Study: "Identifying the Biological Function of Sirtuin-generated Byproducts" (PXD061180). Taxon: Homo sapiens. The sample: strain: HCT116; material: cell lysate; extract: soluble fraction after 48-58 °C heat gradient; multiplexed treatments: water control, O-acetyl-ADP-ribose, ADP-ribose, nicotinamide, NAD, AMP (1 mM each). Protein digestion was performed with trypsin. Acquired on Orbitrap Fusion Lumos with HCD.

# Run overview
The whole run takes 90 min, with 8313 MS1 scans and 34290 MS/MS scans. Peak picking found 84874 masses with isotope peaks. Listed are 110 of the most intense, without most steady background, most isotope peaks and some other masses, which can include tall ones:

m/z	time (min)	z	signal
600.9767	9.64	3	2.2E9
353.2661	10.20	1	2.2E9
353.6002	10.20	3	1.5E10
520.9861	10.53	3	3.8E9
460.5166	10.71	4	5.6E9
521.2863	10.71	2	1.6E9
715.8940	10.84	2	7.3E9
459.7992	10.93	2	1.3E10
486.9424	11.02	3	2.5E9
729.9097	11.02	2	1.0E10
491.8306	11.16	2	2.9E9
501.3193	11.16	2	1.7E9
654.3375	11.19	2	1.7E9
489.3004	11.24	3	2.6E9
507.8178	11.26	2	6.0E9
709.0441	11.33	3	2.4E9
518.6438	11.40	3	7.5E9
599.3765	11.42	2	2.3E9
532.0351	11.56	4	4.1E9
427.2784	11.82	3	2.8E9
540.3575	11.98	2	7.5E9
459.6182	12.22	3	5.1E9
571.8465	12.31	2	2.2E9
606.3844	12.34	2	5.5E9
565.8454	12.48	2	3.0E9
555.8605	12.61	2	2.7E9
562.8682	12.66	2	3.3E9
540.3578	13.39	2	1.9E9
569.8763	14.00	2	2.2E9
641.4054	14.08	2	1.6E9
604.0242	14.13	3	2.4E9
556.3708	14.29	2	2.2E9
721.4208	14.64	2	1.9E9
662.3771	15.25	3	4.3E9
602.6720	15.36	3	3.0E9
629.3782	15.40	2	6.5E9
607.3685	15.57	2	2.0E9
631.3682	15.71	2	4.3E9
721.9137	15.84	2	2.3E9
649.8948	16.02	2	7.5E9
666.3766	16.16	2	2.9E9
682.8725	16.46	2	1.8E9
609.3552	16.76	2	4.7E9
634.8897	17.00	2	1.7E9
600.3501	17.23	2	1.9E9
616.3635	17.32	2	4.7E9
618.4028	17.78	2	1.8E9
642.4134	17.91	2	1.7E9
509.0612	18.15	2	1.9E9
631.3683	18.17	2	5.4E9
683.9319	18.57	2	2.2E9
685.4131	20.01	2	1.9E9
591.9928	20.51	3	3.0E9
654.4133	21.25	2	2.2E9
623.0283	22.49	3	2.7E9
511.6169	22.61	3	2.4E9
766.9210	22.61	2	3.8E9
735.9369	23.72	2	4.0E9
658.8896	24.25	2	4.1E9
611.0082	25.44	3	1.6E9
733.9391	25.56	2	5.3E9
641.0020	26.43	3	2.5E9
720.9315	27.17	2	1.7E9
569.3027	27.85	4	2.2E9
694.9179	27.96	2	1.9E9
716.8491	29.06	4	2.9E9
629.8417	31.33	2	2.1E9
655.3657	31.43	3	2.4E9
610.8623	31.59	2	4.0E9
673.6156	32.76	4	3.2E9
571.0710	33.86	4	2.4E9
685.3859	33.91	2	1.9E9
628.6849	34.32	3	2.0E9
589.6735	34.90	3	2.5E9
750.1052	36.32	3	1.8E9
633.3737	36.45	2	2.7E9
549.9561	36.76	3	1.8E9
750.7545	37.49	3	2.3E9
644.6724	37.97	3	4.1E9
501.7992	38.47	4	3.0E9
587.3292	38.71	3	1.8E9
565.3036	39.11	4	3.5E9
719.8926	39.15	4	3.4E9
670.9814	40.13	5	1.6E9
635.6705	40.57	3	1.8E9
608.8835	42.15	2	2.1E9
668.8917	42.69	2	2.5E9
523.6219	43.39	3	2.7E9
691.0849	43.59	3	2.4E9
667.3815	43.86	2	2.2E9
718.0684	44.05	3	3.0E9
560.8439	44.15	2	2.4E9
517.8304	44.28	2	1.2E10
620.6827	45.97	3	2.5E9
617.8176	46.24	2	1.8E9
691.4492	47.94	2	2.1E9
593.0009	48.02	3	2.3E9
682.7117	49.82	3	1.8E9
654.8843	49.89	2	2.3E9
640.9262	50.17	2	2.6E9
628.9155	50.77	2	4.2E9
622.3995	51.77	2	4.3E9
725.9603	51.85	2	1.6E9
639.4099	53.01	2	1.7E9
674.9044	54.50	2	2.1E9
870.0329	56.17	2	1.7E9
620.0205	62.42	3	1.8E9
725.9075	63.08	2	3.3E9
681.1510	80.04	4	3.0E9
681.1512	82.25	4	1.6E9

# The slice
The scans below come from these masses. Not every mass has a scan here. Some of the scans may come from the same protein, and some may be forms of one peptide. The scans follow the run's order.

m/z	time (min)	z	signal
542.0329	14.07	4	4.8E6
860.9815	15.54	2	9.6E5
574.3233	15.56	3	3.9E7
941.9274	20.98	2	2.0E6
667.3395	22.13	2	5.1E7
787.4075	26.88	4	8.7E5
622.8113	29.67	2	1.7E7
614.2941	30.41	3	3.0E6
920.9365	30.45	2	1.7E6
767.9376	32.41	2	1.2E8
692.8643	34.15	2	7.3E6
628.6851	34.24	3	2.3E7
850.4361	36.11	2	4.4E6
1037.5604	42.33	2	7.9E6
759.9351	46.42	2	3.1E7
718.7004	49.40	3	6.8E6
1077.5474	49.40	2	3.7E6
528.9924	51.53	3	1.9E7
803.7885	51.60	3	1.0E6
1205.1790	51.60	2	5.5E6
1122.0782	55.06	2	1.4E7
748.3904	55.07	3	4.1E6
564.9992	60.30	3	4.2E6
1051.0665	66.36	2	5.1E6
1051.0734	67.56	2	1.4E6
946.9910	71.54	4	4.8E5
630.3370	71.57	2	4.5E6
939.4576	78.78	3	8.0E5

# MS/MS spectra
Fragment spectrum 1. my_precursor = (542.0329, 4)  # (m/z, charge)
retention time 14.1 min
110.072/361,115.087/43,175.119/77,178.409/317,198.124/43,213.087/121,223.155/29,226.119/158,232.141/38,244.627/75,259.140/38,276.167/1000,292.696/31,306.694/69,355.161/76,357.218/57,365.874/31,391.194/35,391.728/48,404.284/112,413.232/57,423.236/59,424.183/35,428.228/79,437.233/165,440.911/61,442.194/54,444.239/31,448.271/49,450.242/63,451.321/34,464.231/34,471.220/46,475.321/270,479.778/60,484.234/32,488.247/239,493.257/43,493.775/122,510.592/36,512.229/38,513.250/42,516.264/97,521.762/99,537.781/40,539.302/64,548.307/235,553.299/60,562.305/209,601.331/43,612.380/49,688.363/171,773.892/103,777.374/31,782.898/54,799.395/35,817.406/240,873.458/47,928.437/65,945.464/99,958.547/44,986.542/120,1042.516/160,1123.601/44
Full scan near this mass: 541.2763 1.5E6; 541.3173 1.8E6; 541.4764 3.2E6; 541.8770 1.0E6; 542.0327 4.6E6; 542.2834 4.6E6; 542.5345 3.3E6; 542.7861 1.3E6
Hits:
- [+304.2071]-VAHTC[+57.0215]LHPQESLPDTR - near certain, 99%
Annotated peaks: 175.12 (y1), 276.17 (y2), 391.19 (y3), 488.25 (y4), 244.63 (y4++), 601.33 (y5), 688.36 (y6), 817.41 (y7), 945.46 (y8), 1042.52 (y9), 521.76 (y9++), 777.37 (y13++), 404.28 (b1), 475.32 (b2), 612.38 (b3), 306.69 (b3++), 357.22 (b4++), 873.46 (b5), 437.23 (b5++), 986.54 (b6), 493.78 (b6++), 1123.60 (b7), 562.31 (b7++), 450.24 (b9+++), 493.26 (b10+++), 782.90 (b11++), 259.14 (y2-NH3), 471.22 (y4-NH3), 799.40 (y7-H2O), 928.44 (y8-NH3), 464.23 (y8-H2O++), 513.25 (y9-NH3++), 428.23 (b5-H2O++), 553.30 (b7-H2O++), 773.89 (b11-H2O++), 958.55 (a6), 537.78 (precursor-NH3++++), 198.12 (int(PQ-CO)), 213.09 (int(PD)), 226.12 (int(PQ)), 355.16 (int(PQE)), 442.19 (int(PQES)), 512.23 (int(HTC[+57.0215]L)), 110.07 (Imm-H)

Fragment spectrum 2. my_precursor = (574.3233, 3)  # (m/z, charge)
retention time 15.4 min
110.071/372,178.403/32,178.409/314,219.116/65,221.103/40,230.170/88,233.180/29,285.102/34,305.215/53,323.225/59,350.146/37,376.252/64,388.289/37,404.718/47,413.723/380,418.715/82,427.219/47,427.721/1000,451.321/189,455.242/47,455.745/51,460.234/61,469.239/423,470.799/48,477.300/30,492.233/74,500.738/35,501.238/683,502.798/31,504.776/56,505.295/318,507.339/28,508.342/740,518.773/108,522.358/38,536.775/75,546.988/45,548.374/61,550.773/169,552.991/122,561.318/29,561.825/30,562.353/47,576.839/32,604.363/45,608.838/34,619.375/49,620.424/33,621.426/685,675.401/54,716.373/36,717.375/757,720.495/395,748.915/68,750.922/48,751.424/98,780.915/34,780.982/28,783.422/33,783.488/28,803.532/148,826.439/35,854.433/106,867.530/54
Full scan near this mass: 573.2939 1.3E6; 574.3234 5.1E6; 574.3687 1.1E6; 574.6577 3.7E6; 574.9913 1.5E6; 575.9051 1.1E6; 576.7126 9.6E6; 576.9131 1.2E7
Hits:
- [+304.2071]-AEPDHM[+15.9949]VLGK[+304.2071] - near certain, 99%
Annotated peaks: 451.32 (y1), 508.34 (y2), 621.43 (y3), 720.50 (y4), 867.53 (y5), 502.80 (y6++), 608.84 (y8++), 376.25 (b1), 505.30 (b2), 717.38 (b4), 854.43 (b5), 427.72 (b5++), 501.24 (b6++), 550.77 (b7++), 803.53 (y5-CH4SO), 470.80 (y6-CH4SO++), 576.84 (y8-CH4SO++), 418.72 (b5-H2O++), 492.23 (b6-H2O++), 477.30 (a2), 826.44 (a5), 552.99 (precursor-CH4SO+++), 285.10 (int(HM[+15.9949])), 350.15 (int(PDH)), 110.07 (Imm-H), 305.22 (cleaved tag)

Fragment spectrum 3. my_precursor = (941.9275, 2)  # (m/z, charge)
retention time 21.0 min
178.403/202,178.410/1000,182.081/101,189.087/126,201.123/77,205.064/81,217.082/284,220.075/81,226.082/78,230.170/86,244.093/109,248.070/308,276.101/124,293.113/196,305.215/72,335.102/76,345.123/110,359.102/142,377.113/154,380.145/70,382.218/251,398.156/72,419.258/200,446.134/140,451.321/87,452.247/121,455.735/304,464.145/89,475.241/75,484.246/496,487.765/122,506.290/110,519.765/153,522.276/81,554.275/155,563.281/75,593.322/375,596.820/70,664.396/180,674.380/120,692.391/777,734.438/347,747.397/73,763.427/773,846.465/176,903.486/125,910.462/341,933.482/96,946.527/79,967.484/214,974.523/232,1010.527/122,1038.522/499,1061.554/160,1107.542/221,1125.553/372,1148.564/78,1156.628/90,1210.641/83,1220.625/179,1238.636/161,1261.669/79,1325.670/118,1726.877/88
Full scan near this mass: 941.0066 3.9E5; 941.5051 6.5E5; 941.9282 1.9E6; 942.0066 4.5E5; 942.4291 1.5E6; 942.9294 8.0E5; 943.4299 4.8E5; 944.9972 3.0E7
Hits:
- [+304.2071]-NSSVAM[+15.9949]GASLSC[+57.0215]SEY - near certain, 99%
Annotated peaks: 182.08 (y1), 398.16 (y3), 419.26 (b1), 506.29 (b2), 593.32 (b3), 692.39 (b4), 763.43 (b5), 910.46 (b6), 967.48 (b7), 1038.52 (b8), 1125.55 (b9), 1238.64 (b10), 1325.67 (b11), 293.11 (y2-H2O), 380.15 (y3-H2O), 674.38 (b4-H2O), 846.47 (b6-CH4SO), 903.49 (b7-CH4SO), 974.52 (b8-CH4SO), 1061.55 (b9-CH4SO), 1107.54 (b9-H2O), 1220.63 (b10-H2O), 1261.67 (b11-CH4SO), 664.40 (a4), 1010.53 (a8), 1210.64 (a10), 189.09 (int(SE-CO)), 201.12 (int(SL)), 205.06 (int(M[+15.9949]G)), 217.08 (int(SE)), 220.08 (int(SC[+57.0215]-CO)), 248.07 (int(SC[+57.0215])), 276.10 (int(AM[+15.9949]G)), 335.10 (int(SC[+57.0215]S)), 359.10 (int(C[+57.0215]SE-H2O)), 377.11 (int(C[+57.0215]SE)), 464.15 (int(SC[+57.0215]SE)), 305.22 (cleaved tag)

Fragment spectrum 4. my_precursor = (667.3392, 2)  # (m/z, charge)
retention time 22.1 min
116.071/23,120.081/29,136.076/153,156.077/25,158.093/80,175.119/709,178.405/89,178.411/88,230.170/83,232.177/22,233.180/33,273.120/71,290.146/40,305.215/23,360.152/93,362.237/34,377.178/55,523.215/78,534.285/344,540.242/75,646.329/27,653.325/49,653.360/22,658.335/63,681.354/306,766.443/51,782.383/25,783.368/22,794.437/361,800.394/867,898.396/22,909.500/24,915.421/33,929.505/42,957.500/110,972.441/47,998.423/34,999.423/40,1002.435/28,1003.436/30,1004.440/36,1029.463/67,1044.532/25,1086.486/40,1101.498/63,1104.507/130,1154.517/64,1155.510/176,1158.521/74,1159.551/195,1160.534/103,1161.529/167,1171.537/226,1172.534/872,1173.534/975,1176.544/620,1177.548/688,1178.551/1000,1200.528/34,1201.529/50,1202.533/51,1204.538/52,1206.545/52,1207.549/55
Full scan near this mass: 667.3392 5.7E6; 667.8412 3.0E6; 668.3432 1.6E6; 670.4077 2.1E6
Hits:
- [+304.2071]-GGDFLYSDR - near certain, 99%
Annotated peaks: 175.12 (y1), 290.15 (y2), 377.18 (y3), 540.24 (y4), 653.33 (y5), 800.39 (y6), 915.42 (y7), 972.44 (y8), 362.24 (b1), 534.29 (b3), 681.35 (b4), 794.44 (b5), 957.50 (b6), 1044.53 (b7), 1159.55 (b8), 158.09 (y1-NH3), 273.12 (y2-NH3), 360.15 (y3-NH3), 523.22 (y4-NH3), 782.38 (y6-H2O), 783.37 (y6-NH3), 898.40 (y7-NH3), 653.36 (a4), 766.44 (a5), 929.51 (a6), 658.34 (precursor-H2O++), 120.08 (Imm-F), 136.08 (Imm-Y), 305.22 (cleaved tag)

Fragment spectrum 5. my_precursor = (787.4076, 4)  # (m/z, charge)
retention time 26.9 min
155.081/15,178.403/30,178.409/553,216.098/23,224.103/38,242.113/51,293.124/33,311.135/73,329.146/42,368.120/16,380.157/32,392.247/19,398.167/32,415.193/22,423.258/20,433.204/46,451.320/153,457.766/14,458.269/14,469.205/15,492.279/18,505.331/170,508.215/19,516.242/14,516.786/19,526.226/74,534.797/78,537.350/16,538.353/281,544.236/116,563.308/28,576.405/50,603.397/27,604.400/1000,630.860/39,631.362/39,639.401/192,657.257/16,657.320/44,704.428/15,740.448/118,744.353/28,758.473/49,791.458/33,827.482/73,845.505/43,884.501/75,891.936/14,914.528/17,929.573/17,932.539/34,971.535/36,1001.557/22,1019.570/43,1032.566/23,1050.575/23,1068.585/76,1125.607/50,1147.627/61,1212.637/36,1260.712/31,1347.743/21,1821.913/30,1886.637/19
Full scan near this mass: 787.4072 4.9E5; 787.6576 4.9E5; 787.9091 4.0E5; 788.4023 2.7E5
Hits:
- [+304.2071]-SLVPGSSSQLSGNGNSGTSGPSGSTTSK[+304.2071] - near certain, 99%
Annotated peaks: 451.32 (y1), 538.35 (y2), 639.40 (y3), 740.45 (y4), 827.48 (y5), 884.50 (y6), 971.54 (y7), 1068.59 (y8), 534.80 (y8++), 1125.61 (y9), 563.31 (y9++), 1212.64 (y10), 392.25 (b1), 505.33 (b2), 604.40 (b3), 758.47 (b5), 845.51 (b6), 932.54 (b7), 1019.57 (b8), 1147.63 (b9), 1260.71 (b10), 1347.74 (b11), 1050.58 (y8-H2O), 914.53 (b7-H2O), 1001.56 (b8-H2O), 576.41 (a3), 155.08 (int(PG)), 216.10 (int(SQ)), 224.10 (int(PGS-H2O)), 242.11 (int(PGS)), 329.15 (int(PGSS)), 544.24 (int(PGSSSQ))

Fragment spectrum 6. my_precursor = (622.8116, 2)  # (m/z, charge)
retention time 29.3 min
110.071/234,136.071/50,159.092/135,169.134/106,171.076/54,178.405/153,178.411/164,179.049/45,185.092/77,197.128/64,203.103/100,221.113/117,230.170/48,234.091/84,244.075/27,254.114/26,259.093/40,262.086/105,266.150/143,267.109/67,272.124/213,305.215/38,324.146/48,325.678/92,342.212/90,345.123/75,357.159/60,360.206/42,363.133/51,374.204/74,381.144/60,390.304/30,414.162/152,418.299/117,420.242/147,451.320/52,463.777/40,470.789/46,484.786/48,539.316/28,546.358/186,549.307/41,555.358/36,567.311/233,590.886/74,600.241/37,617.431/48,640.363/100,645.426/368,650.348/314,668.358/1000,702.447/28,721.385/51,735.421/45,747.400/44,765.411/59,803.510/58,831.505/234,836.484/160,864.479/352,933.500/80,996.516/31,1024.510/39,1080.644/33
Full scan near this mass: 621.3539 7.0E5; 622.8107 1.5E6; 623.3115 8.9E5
Hits:
- [+304.2071]-DFTPVC[+57.0215]TT - near certain, 99%
Annotated peaks: 221.11 (y2), 381.14 (y3), 420.24 (b1), 567.31 (b2), 668.36 (b3), 765.41 (b4), 864.48 (b5), 1024.51 (b6), 203.10 (y2-H2O), 363.13 (y3-H2O), 650.35 (b3-H2O), 747.40 (b4-H2O), 539.32 (a2), 640.36 (a3), 836.48 (a5), 996.52 (a6), 357.16 (int(PVC[+57.0215])), 305.22 (cleaved tag)

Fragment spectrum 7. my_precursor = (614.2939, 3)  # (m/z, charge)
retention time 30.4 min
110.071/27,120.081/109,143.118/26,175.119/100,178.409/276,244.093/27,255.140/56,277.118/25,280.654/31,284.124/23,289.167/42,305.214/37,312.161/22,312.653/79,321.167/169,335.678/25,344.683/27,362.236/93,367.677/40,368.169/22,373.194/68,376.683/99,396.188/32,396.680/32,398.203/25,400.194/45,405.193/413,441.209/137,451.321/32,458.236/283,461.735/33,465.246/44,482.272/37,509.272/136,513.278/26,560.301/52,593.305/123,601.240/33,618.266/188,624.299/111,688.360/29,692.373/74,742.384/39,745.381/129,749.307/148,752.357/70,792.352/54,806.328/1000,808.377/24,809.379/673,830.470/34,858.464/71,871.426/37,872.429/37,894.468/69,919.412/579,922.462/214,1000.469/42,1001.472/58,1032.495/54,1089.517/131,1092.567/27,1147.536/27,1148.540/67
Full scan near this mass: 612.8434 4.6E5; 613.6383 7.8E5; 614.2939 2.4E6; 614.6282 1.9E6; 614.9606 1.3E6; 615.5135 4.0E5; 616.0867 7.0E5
Hits:
- [+304.2071]-GM[+15.9949]DQGLLGMC[+57.0215]PGER - near certain, 99%
Annotated peaks: 175.12 (y1), 458.24 (y4), 618.27 (y5), 749.31 (y6), 806.33 (y7), 919.41 (y8), 1032.50 (y9), 1089.52 (y10), 362.24 (b1), 509.27 (b2), 624.30 (b3), 752.36 (b4), 809.38 (b5), 922.46 (b6), 1092.57 (b8), 441.21 (y4-NH3), 601.24 (y5-NH3), 560.30 (b3-CH4SO), 688.36 (b4-CH4SO), 745.38 (b5-CH4SO), 792.35 (b5-NH3), 858.46 (b6-CH4SO), 894.47 (a6), 244.09 (int(DQ)), 284.12 (int(PGE)), 305.21 (cleaved tag)

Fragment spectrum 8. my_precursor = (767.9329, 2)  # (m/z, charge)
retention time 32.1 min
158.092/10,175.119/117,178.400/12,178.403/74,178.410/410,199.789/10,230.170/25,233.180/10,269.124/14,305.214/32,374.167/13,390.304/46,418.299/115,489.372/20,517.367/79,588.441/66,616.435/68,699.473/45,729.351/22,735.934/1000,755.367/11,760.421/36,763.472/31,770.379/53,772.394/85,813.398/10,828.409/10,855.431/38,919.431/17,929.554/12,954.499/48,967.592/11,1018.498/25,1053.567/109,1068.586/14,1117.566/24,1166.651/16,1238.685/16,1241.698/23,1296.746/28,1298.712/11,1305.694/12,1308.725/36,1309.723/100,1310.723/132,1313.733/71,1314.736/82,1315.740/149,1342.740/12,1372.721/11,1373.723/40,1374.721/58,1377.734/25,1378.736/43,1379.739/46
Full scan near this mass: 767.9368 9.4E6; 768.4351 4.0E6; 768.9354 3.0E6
Hits:
- [+304.2071]-IVVM[+15.9949]PGGGITDR - very likely, 90%
Annotated peaks: 175.12 (y1), 772.39 (y8), 919.43 (y9), 1018.50 (y10), 1117.57 (y11), 418.30 (b1), 517.37 (b2), 616.44 (b3), 763.47 (b4), 158.09 (y1-NH3), 374.17 (y3-NH3), 755.37 (y8-NH3), 855.43 (y9-CH4SO), 954.50 (y10-CH4SO), 1053.57 (y11-CH4SO), 699.47 (b4-CH4SO), 967.59 (b8-CH4SO), 1296.75 (b11-CH4SO), 1342.74 (b11-H2O), 390.30 (a1), 489.37 (a2), 588.44 (a3), 735.93 (precursor-CH4SO++), 269.12 (int(PGGG)), 305.21 (cleaved tag)

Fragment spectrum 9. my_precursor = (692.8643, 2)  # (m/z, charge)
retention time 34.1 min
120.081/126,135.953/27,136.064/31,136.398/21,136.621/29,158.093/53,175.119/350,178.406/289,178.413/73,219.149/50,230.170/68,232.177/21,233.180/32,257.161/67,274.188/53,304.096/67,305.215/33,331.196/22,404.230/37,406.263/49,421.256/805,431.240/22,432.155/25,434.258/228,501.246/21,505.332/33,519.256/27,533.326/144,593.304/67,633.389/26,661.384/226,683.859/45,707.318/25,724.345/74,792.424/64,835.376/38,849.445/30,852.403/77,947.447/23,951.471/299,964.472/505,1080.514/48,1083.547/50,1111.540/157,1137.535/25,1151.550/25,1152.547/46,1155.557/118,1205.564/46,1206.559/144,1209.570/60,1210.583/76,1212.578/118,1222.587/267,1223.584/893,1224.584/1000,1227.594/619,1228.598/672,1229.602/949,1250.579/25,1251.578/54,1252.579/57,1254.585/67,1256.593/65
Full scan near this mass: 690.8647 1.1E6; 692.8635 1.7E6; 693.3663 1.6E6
Hits:
- [+304.2071]-EVQMGDFVR - near certain, 99%
Annotated peaks: 175.12 (y1), 274.19 (y2), 421.26 (y3), 593.30 (y5), 724.35 (y6), 852.40 (y7), 951.47 (y8), 434.26 (b1), 533.33 (b2), 661.38 (b3), 792.42 (b4), 849.45 (b5), 964.47 (b6), 1111.54 (b7), 158.09 (y1-NH3), 257.16 (y2-NH3), 404.23 (y3-NH3), 519.26 (y4-NH3), 707.32 (y6-NH3), 835.38 (y7-NH3), 947.45 (b6-NH3), 406.26 (a1), 505.33 (a2), 633.39 (a3), 1083.55 (a7), 683.86 (precursor-H2O++), 304.10 (int(MGD)), 432.16 (int(QMGD)), 120.08 (Imm-F), 305.22 (cleaved tag)

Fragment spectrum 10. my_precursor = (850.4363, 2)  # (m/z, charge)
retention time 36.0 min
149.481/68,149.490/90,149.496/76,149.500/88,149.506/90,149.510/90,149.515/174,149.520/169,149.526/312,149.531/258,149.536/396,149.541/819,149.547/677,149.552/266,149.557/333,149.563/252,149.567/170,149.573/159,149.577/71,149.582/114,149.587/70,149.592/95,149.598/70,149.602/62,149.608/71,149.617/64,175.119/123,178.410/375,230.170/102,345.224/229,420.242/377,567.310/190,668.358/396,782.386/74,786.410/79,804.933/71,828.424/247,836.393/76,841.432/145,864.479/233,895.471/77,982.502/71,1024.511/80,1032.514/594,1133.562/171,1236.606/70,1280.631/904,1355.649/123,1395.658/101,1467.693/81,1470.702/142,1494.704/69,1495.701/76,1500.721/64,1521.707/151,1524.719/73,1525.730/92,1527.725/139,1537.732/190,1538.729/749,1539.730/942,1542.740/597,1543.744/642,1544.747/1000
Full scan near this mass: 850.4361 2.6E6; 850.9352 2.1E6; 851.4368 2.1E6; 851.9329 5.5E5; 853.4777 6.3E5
Relative to scan 6, the neutral mass is about 455.25 Da heavier. Recurring here: scan 6's b1, b2, b3, b5 and b6. Shifted by that mass: that scan's y3 to 836.39 (y7 here).
Hits:
- [+304.2071]-DFTPVC[+57.0215]TTELGR - near certain, 99%
Annotated peaks: 175.12 (y1), 345.22 (y3), 836.39 (y7), 1032.51 (y9), 1133.56 (y10), 1280.63 (y11), 420.24 (b1), 567.31 (b2), 668.36 (b3), 864.48 (b5), 1024.51 (b6), 1355.65 (b9), 841.43 (precursor-H2O++)

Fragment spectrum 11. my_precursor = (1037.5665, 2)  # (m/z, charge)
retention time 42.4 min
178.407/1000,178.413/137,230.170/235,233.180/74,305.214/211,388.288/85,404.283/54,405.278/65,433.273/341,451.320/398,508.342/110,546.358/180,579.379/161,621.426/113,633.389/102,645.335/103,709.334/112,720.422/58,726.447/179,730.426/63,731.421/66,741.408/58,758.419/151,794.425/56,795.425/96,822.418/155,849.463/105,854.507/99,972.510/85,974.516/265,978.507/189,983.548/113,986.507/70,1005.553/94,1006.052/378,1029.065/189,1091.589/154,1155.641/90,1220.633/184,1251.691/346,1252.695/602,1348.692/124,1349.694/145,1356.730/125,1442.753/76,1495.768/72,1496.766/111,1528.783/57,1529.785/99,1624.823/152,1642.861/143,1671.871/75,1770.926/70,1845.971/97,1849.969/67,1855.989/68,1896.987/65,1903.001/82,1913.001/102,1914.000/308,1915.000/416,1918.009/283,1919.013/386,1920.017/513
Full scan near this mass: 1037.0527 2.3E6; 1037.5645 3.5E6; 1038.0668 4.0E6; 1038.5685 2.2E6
Hits:
- [+304.2071]-QLSSEELEQFQK[+304.2071] - near certain, 99%
Annotated peaks: 451.32 (y1), 579.38 (y2), 726.45 (y3), 854.51 (y4), 983.55 (y5), 1528.78 (y10), 433.27 (b1), 546.36 (b2), 633.39 (b3), 720.42 (b4), 849.46 (b5), 978.51 (b6), 1091.59 (b7), 1220.63 (b8), 1348.69 (b9), 1495.77 (b10), 405.28 (a1), 1029.07 (precursor-NH3++), 305.21 (cleaved tag), 1349.69 (b9 isotope), 1496.77 (b10 isotope), 1529.79 (y10 isotope)

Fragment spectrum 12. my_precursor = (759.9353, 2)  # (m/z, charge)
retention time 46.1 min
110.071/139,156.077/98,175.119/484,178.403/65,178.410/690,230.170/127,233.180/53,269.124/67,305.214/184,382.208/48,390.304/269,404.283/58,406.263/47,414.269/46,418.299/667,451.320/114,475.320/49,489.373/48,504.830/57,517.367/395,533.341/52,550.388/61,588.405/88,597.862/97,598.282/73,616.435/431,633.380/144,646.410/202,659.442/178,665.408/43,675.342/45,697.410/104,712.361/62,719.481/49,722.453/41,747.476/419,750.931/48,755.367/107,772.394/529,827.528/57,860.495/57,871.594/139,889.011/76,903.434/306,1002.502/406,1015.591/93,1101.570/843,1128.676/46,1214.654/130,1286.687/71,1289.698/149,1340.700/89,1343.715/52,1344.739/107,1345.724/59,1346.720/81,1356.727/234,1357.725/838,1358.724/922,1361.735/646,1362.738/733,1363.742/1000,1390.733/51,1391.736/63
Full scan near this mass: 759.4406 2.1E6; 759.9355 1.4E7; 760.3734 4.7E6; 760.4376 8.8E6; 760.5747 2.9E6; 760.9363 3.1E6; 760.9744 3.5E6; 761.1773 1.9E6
Compared with scan 8, this peptide measures about 16.00 Da lighter. Recurring here: scan 8's b1, b2, b3, y1 and y8. Shifted by that mass: that scan's b4 to 747.48, y9 to 903.43, y10 to 1002.50, y11 to 1101.57.
Hits:
- [+304.2071]-IVVMPGGGITDR - near certain, 99%
Annotated peaks: 175.12 (y1), 675.34 (y7), 772.39 (y8), 903.43 (y9), 1002.50 (y10), 1101.57 (y11), 418.30 (b1), 517.37 (b2), 616.44 (b3), 747.48 (b4), 1015.59 (b8), 1128.68 (b9), 1344.74 (b11), 755.37 (y8-NH3), 390.30 (a1), 489.37 (a2), 719.48 (a4), 750.93 (precursor-H2O++), 269.12 (int(PGGG)), 382.21 (int(PGGGI)), 305.21 (cleaved tag)

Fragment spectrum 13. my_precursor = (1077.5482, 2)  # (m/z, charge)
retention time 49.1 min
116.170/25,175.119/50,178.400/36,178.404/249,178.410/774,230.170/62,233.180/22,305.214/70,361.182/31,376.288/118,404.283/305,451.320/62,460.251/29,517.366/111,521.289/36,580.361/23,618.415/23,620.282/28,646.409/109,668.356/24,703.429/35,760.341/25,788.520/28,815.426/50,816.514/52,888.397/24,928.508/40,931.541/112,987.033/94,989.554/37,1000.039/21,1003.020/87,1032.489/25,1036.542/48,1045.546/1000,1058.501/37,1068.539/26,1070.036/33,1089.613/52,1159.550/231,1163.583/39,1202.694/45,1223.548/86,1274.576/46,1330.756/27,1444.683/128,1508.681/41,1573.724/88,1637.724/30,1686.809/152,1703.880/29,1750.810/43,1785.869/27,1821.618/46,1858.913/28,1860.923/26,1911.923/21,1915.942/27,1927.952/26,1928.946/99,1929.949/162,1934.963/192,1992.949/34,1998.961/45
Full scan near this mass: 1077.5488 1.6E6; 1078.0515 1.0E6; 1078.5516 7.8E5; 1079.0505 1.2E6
Hits:
- [+304.2071]-VIEGLDTGLQGM[+15.9949]C[+57.0215]VGER - near certain, 99%
Annotated peaks: 175.12 (y1), 361.18 (y3), 460.25 (y4), 620.28 (y5), 1223.55 (y11), 1508.68 (y14), 1637.72 (y15), 1750.81 (y16), 404.28 (b1), 517.37 (b2), 646.41 (b3), 703.43 (b4), 816.51 (b5), 931.54 (b6), 1089.61 (b8), 1202.69 (b9), 1330.76 (b10), 760.34 (y7-CH4SO), 888.40 (y8-CH4SO), 1058.50 (y10-CH4SO), 1159.55 (y11-CH4SO), 1274.58 (y12-CH4SO), 1444.68 (y14-CH4SO), 1573.72 (y15-CH4SO), 1686.81 (y16-CH4SO), 376.29 (a1), 618.42 (a3), 788.52 (a5), 1045.55 (precursor-CH4SO++), 1068.54 (precursor-H2O++), 305.21 (cleaved tag)

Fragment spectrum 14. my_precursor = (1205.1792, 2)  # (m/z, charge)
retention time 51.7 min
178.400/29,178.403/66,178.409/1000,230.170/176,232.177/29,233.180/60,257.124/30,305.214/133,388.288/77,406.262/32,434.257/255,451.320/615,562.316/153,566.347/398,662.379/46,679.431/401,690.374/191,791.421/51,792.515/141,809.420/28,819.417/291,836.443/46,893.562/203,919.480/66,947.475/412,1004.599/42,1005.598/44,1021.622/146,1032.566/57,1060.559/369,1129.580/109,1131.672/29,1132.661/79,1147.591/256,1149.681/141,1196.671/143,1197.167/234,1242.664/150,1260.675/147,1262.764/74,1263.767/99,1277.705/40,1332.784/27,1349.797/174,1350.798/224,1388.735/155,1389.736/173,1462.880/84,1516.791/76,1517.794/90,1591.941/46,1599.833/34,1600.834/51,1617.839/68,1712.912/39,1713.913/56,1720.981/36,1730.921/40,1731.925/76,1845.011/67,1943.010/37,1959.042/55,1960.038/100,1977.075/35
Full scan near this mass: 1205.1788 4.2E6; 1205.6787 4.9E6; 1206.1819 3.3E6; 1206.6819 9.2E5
Hits:
- [+304.2071]-EQQEQLSLQQTIIDK[+304.2071] - near certain, 99%
Annotated peaks: 451.32 (y1), 566.35 (y2), 679.43 (y3), 792.52 (y4), 893.56 (y5), 1021.62 (y6), 1149.68 (y7), 1262.76 (y8), 1349.80 (y9), 1462.88 (y10), 434.26 (b1), 562.32 (b2), 690.37 (b3), 819.42 (b4), 947.48 (b5), 1060.56 (b6), 1147.59 (b7), 1260.68 (b8), 1388.74 (b9), 1516.79 (b10), 1617.84 (b11), 1730.92 (b12), 1959.04 (b14), 1004.60 (y6-NH3), 1131.67 (y7-H2O), 1132.66 (y7-NH3), 1129.58 (b7-H2O), 1242.66 (b8-H2O), 1599.83 (b11-H2O), 1712.91 (b12-H2O), 1713.91 (b12-NH3), 406.26 (a1), 662.38 (a3), 791.42 (a4), 919.48 (a5), 1032.57 (a6), 1196.67 (precursor-NH3++), 257.12 (int(QQ)), 305.21 (cleaved tag), 1005.60 (y6-NH3 isotope), 1197.17 (precursor-NH3++ isotope), 1263.77 (y8 isotope), 1350.80 (y9 isotope), 1389.74 (b9 isotope), 1517.79 (b10 isotope), 1600.83 (b11-H2O isotope), 1731.93 (b12 isotope), 1960.04 (b14 isotope)

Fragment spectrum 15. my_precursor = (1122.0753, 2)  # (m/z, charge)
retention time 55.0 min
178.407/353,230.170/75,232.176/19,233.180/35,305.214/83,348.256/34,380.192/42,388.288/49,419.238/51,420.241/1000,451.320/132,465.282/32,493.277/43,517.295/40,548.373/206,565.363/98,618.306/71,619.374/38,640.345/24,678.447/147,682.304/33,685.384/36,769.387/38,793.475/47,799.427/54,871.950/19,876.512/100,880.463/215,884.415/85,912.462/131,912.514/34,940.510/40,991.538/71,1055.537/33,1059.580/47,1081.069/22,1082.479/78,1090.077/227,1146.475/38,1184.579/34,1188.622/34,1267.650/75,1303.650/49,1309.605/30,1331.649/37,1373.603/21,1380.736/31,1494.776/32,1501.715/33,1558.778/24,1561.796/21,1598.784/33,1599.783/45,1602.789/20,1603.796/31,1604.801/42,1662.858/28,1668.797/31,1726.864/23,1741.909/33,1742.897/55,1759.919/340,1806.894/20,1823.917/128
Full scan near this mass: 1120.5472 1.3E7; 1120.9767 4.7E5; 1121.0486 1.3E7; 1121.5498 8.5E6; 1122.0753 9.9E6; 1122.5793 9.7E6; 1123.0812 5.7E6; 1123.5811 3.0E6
Hits:
- [+304.2071]-DPPANLFEDM[+15.9949]DLNK[+304.2071] - near certain, 99%
Annotated peaks: 451.32 (y1), 565.36 (y2), 678.45 (y3), 793.48 (y4), 940.51 (y5), 1055.54 (y6), 1184.58 (y7), 1331.65 (y8), 1558.78 (y10), 1726.86 (y12), 1823.92 (y13), 912.46 (y13++), 420.24 (b1), 517.30 (b2), 685.38 (b4), 799.43 (b5), 912.51 (b6), 1059.58 (b7), 1188.62 (b8), 1303.65 (b9), 876.51 (y5-CH4SO), 991.54 (y6-CH4SO), 1267.65 (y8-CH4SO), 1380.74 (y9-CH4SO), 1494.78 (y10-CH4SO), 1662.86 (y12-CH4SO), 1759.92 (y13-CH4SO), 1806.89 (y13-NH3), 880.46 (y13-CH4SO++), 1501.72 (b11-CH4SO), 1090.08 (precursor-CH4SO++), 380.19 (int(PPAN)), 493.28 (int(PPANL)), 640.35 (int(PPANLF)), 305.21 (cleaved tag)

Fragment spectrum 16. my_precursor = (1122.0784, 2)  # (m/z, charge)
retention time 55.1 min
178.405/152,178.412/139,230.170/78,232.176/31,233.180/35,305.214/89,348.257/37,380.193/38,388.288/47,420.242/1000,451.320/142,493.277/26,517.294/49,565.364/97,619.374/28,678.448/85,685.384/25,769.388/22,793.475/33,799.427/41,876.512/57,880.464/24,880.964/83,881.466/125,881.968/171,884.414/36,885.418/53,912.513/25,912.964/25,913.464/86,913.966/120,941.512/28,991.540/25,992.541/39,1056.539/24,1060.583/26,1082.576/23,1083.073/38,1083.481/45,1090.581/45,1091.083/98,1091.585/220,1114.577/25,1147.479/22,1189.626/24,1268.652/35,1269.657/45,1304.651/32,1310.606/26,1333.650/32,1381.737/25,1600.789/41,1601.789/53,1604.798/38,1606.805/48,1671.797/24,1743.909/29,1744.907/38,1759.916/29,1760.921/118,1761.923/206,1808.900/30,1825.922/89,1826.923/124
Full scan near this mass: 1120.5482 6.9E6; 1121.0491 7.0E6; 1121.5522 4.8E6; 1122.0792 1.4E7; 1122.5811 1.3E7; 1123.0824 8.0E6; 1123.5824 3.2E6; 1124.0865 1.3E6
Same precursor as scan 15 and at about the same time. Recurring here: scan 15's b2, b4, b5, b6, y1, y2, y3 and y4.
Hits:
- [+304.2071]-DPPANLFEDM[+15.9949]DLNK[+304.2071] - near certain, 99%
Annotated peaks: 451.32 (y1), 565.36 (y2), 678.45 (y3), 793.48 (y4), 420.24 (b1), 517.29 (b2), 685.38 (b4), 799.43 (b5), 912.51 (b6), 876.51 (y5-CH4SO), 991.54 (y6-CH4SO), 1759.92 (y13-CH4SO), 380.19 (int(PPAN)), 493.28 (int(PPANL)), 305.21 (cleaved tag)

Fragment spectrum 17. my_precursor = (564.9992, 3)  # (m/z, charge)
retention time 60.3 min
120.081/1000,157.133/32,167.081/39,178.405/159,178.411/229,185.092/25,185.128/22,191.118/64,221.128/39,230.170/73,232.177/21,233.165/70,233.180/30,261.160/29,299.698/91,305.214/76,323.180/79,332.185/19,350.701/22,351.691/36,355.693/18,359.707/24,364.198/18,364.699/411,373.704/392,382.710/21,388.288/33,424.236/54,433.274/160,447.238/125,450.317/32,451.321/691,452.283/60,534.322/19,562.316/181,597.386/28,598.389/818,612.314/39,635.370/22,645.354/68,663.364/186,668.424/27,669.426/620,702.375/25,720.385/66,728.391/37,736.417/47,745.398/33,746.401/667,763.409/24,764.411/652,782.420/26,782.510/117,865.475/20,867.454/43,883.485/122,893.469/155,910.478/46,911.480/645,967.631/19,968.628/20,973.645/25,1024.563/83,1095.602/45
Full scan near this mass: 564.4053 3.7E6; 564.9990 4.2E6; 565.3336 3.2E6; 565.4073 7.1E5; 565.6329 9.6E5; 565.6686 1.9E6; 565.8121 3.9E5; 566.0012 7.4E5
Hits:
- [+304.2071]-QETTFLAFK[+304.2071] - near certain, 99%
Annotated peaks: 451.32 (y1), 598.39 (y2), 299.70 (y2++), 669.43 (y3), 782.51 (y4), 433.27 (b1), 562.32 (b2), 663.36 (b3), 764.41 (b4), 911.48 (b5), 1024.56 (b6), 1095.60 (b7), 645.35 (b3-H2O), 746.40 (b4-H2O), 893.47 (b5-H2O), 534.32 (a2), 635.37 (a3), 736.42 (a4), 883.49 (a5), 157.13 (int(LA-CO)), 185.13 (int(LA)), 233.17 (int(FL-CO)), 261.16 (int(FL)), 120.08 (Imm-F), 305.21 (cleaved tag)

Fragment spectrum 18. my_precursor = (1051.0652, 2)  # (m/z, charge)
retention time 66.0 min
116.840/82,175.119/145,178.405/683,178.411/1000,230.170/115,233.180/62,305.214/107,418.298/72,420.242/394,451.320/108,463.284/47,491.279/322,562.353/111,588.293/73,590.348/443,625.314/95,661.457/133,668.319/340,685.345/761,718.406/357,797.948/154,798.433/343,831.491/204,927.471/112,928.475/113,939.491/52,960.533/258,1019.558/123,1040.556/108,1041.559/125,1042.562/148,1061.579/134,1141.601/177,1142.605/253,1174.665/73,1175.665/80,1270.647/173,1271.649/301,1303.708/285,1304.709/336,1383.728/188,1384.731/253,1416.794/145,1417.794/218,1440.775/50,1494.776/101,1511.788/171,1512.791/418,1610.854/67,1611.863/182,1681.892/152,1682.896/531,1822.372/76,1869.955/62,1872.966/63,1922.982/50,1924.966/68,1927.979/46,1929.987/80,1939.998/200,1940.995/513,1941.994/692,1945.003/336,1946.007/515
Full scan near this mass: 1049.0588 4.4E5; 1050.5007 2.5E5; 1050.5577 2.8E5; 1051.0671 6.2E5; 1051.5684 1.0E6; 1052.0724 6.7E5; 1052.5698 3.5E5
Hits:
- [+304.2071]-DAVQLETLELPPGC[+57.0215]VR - near certain, 99%
Annotated peaks: 175.12 (y1), 588.29 (y5), 685.35 (y6), 798.43 (y7), 927.47 (y8), 1040.56 (y9), 1141.60 (y10), 1270.65 (y11), 1383.73 (y12), 1511.79 (y13), 1610.85 (y14), 1681.89 (y15), 420.24 (b1), 491.28 (b2), 590.35 (b3), 718.41 (b4), 831.49 (b5), 960.53 (b6), 1061.58 (b7), 1174.67 (b8), 1303.71 (b9), 1416.79 (b10), 668.32 (y6-NH3), 1494.78 (y13-NH3), 463.28 (a2), 562.35 (a3), 1042.56 (precursor-NH3++), 305.21 (cleaved tag), 928.48 (y8 isotope), 1041.56 (y9 isotope), 1175.67 (b8 isotope), 1304.71 (b9 isotope), 1384.73 (y12 isotope), 1417.79 (b10 isotope)

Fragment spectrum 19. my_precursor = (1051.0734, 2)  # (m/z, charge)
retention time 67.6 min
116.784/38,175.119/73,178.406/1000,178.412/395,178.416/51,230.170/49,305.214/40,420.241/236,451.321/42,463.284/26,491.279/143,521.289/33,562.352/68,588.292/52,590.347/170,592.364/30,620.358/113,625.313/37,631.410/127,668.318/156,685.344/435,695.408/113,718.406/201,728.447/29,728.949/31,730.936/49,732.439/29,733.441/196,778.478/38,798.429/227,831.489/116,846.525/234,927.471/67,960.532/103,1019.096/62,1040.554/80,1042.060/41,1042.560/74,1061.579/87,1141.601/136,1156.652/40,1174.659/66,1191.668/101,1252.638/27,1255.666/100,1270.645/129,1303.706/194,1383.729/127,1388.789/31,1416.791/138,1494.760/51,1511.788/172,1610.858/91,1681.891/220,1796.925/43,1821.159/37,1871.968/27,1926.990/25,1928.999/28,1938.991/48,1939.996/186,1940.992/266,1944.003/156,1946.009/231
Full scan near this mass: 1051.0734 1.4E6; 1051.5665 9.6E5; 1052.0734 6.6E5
The same precursor as scan 18, but 2 min later. The peaks in common include that scan's y8, y9, y10, y11, y12, y13, y14 and y15.
Hits:
- [+304.2071]-DAVQLETLELPPGC[+57.0215]VR - near certain, 99%
Annotated peaks: 175.12 (y1), 588.29 (y5), 685.34 (y6), 798.43 (y7), 927.47 (y8), 1040.55 (y9), 1141.60 (y10), 1270.65 (y11), 1383.73 (y12), 1511.79 (y13), 1610.86 (y14), 1681.89 (y15), 420.24 (b1), 491.28 (b2), 590.35 (b3), 718.41 (b4), 831.49 (b5), 960.53 (b6), 1061.58 (b7), 1174.66 (b8), 1303.71 (b9), 1416.79 (b10), 668.32 (y6-NH3), 1252.64 (y11-H2O), 1494.76 (y13-NH3), 1156.65 (b8-H2O), 463.28 (a2), 562.35 (a3), 1388.79 (a10), 1042.06 (precursor-H2O++), 1042.56 (precursor-NH3++), 305.21 (cleaved tag)

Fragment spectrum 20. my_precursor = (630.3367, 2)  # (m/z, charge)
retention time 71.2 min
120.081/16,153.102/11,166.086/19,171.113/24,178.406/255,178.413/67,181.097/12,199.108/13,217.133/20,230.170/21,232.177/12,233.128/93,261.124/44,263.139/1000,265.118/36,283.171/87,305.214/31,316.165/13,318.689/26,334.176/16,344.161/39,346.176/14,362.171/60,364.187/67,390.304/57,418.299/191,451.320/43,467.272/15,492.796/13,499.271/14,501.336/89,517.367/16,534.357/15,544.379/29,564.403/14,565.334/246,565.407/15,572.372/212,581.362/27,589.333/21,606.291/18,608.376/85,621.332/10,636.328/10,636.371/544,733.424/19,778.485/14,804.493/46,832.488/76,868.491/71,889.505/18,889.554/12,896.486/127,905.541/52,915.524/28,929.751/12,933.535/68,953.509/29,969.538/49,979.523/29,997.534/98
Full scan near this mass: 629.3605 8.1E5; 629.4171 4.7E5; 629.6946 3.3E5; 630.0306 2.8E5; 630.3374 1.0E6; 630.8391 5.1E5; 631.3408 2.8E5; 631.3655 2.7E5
Hits:
- [+304.2071]-LM[+15.9949]APYTPF - near certain, 99%
Annotated peaks: 166.09 (y1), 263.14 (y2), 364.19 (y3), 418.30 (b1), 565.33 (b2), 636.37 (b3), 733.42 (b4), 896.49 (b5), 997.53 (b6), 346.18 (y3-H2O), 606.29 (y5-H2O), 501.34 (b2-CH4SO), 572.37 (b3-CH4SO), 832.49 (b5-CH4SO), 933.54 (b6-CH4SO), 979.52 (b6-H2O), 390.30 (a1), 608.38 (a3), 868.49 (a5), 969.54 (a6), 621.33 (precursor-H2O++), 171.11 (int(TP-CO)), 181.10 (int(TP-H2O)), 199.11 (int(TP)), 233.13 (int(PY-CO)), 261.12 (int(PY)), 265.12 (int(YT)), 344.16 (int(PYT-H2O)), 362.17 (int(PYT)), 120.08 (Imm-F), 305.21 (cleaved tag)

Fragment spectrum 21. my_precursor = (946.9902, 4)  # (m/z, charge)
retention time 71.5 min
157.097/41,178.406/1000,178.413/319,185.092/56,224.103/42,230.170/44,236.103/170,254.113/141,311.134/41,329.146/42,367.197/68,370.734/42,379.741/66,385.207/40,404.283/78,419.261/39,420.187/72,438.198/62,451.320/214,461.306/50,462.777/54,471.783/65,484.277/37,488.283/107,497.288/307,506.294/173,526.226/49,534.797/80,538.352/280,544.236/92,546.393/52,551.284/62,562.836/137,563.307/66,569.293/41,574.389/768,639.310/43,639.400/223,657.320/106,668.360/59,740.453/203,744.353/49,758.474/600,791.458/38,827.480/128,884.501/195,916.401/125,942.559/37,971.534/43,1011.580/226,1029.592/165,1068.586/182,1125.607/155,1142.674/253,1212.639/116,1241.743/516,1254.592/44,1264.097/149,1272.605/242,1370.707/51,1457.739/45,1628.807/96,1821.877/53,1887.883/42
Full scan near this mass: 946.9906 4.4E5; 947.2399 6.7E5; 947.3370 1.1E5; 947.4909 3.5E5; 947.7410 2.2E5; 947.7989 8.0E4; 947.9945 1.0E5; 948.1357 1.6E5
Compared with scan 5, this peptide measures about 638.33 Da heavier. The peaks in common include that scan's y5, y6, y7, y8, y8++, y9, y9++ and y10.
Hits:
- [+304.2071]-VGLPSPSSLVPGSSSQLSGN[+0.9840]GNSGTSGPSGSTTSK[+304.2071] - very likely, 85%
- [+304.2071]-VGLPSPSSLVPGSSSQLSGNGN[+0.9840]SGTSGPSGSTTSK[+304.2071] - long shot, 5%
Annotated peaks (first sequence): 451.32 (y1), 538.35 (y2), 639.40 (y3), 740.45 (y4), 827.48 (y5), 884.50 (y6), 971.53 (y7), 1068.59 (y8), 534.80 (y8++), 1125.61 (y9), 563.31 (y9++), 1212.64 (y10), 1370.71 (y12), 1457.74 (y13), 1628.81 (y15), 1887.88 (y18), 1272.61 (y25++), 404.28 (b1), 461.31 (b2), 574.39 (b3), 758.47 (b5), 942.56 (b7), 1029.59 (b8), 1142.67 (b9), 1241.74 (b10), 1264.10 (y25-NH3++), 1011.58 (b8-H2O), 546.39 (a3), 157.10 (int(PS-CO)), 185.09 (int(PS)), 329.15 (int(PGSS)), 385.21 (int(PSSL)), 484.28 (int(PSSLV)), 544.24 (int(PGSSSQ)), 569.29 (int(PSPSSL))

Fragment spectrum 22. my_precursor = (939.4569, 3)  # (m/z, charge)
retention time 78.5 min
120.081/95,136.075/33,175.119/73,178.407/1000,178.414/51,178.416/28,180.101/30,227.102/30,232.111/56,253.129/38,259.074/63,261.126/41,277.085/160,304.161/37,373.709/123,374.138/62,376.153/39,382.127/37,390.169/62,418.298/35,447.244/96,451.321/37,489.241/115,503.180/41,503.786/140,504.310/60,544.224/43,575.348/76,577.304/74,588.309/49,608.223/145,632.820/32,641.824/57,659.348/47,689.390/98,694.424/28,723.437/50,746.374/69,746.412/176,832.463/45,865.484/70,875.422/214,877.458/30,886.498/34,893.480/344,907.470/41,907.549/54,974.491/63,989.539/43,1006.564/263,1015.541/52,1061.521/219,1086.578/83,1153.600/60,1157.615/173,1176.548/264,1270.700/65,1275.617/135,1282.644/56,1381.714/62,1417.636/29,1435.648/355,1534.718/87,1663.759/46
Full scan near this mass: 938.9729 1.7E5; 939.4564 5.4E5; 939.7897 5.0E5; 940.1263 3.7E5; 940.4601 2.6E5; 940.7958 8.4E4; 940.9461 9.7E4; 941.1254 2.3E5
Hits:
- [+304.2071]-AGAANGFLM[+15.9949]EVC[+57.0215]VDSVESAVNAER - near certain, 99%
Annotated peaks: 175.12 (y1), 304.16 (y2), 489.24 (y4), 588.31 (y5), 659.35 (y6), 746.37 (y7), 875.42 (y8), 974.49 (y9), 1061.52 (y10), 1176.55 (y11), 1275.62 (y12), 1435.65 (y13), 1534.72 (y14), 1663.76 (y15), 504.31 (b3), 575.35 (b4), 689.39 (b5), 746.41 (b6), 893.48 (b7), 1006.56 (b8), 1153.60 (b9), 1282.64 (b10), 1381.71 (b11), 1417.64 (y13-H2O), 989.54 (b8-NH3), 865.48 (a7), 259.07 (int(M[+15.9949]E-H2O)), 261.13 (int(LM[+15.9949])), 277.09 (int(M[+15.9949]E)), 376.15 (int(M[+15.9949]EV)), 390.17 (int(LM[+15.9949]E)), 120.08 (Imm-F)

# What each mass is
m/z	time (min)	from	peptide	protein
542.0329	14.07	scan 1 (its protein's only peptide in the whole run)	[+304.2071]-VAHTC[+57.0215]LHPQESLPDTR	CCNT1 (rests on one peptide)
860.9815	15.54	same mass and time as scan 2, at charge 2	[+304.2071]-AEPDHM[+15.9949]VLGK[+304.2071]	IARS1
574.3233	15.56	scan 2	[+304.2071]-AEPDHM[+15.9949]VLGK[+304.2071]	IARS1
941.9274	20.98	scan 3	[+304.2071]-NSSVAM[+15.9949]GASLSC[+57.0215]SEY	CUTC
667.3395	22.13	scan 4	[+304.2071]-GGDFLYSDR	CUTC
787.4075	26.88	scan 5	[+304.2071]-SLVPGSSSQLSGNGNSGTSGPSGSTTSK[+304.2071]	INTS12
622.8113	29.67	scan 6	[+304.2071]-DFTPVC[+57.0215]TT	PRDX6
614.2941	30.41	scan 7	[+304.2071]-GM[+15.9949]DQGLLGMC[+57.0215]PGER	FKBP10
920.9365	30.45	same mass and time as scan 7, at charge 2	[+304.2071]-GM[+15.9949]DQGLLGMC[+57.0215]PGER	FKBP10
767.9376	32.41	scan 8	[+304.2071]-IVVM[+15.9949]PGGGITDR	CUTC
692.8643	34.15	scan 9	[+304.2071]-EVQMGDFVR	FKBP10
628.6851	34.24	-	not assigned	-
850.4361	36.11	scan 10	[+304.2071]-DFTPVC[+57.0215]TTELGR	PRDX6
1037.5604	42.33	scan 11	[+304.2071]-QLSSEELEQFQK[+304.2071]	IARS1
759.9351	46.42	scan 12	[+304.2071]-IVVMPGGGITDR	CUTC
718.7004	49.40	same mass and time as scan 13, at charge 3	[+304.2071]-VIEGLDTGLQGM[+15.9949]C[+57.0215]VGER	FKBP10
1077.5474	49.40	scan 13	[+304.2071]-VIEGLDTGLQGM[+15.9949]C[+57.0215]VGER	FKBP10
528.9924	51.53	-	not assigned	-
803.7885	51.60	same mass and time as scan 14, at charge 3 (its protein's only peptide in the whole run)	[+304.2071]-EQQEQLSLQQTIIDK[+304.2071]	TANK (rests on one peptide)
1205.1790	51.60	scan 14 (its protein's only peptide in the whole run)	[+304.2071]-EQQEQLSLQQTIIDK[+304.2071]	TANK (rests on one peptide)
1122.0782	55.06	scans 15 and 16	[+304.2071]-DPPANLFEDM[+15.9949]DLNK[+304.2071]	FKBP10
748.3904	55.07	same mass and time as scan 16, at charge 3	[+304.2071]-DPPANLFEDM[+15.9949]DLNK[+304.2071]	FKBP10
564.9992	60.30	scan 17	[+304.2071]-QETTFLAFK[+304.2071]	INTS12
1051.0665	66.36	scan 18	[+304.2071]-DAVQLETLELPPGC[+57.0215]VR	FKBP10
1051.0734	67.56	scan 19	[+304.2071]-DAVQLETLELPPGC[+57.0215]VR	FKBP10
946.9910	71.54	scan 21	[+304.2071]-VGLPSPSSLVPGSSSQLSGN[+0.9840]GNSGTSGPSGSTTSK[+304.2071] (site uncertain)	INTS12
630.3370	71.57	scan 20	[+304.2071]-LM[+15.9949]APYTPF	IARS1
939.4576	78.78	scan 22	[+304.2071]-AGAANGFLM[+15.9949]EVC[+57.0215]VDSVESAVNAER	CUTC

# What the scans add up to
- Scans 2, 11 and 20: 3 peptides of Isoleucine--tRNA ligase, cytoplasmic (IARS1, P41252). These scans cover residues 768-775, 894-903 and 918-929 of its 1262 residues.
- Scans 3, 4, 8, 12 and 22: 4 peptides of Copper homeostasis protein cutC homolog (CUTC, Q9NTM9). These scans cover residues 20-43, 86-94, 196-207 and 237-251 of its 273 residues.
- Scans 5, 17 and 21: 3 peptides of Integrator complex subunit 12 (INTS12, Q96CB8). These scans cover residues 255-263 and 385-419 of its 462 residues.
- Scans 6 and 10: 2 peptides of Peroxiredoxin-6 (PRDX6, P30041). These scans cover residues 42-53 of its 224 residues.
- Scans 7, 9, 13, 15, 16, 18 and 19: 5 peptides of Peptidyl-prolyl cis-trans isomerase FKBP10 (FKBP10, Q96AY3). These scans cover residues 58-66, 213-226, 266-281, 435-451 and 500-513 of its 582 residues.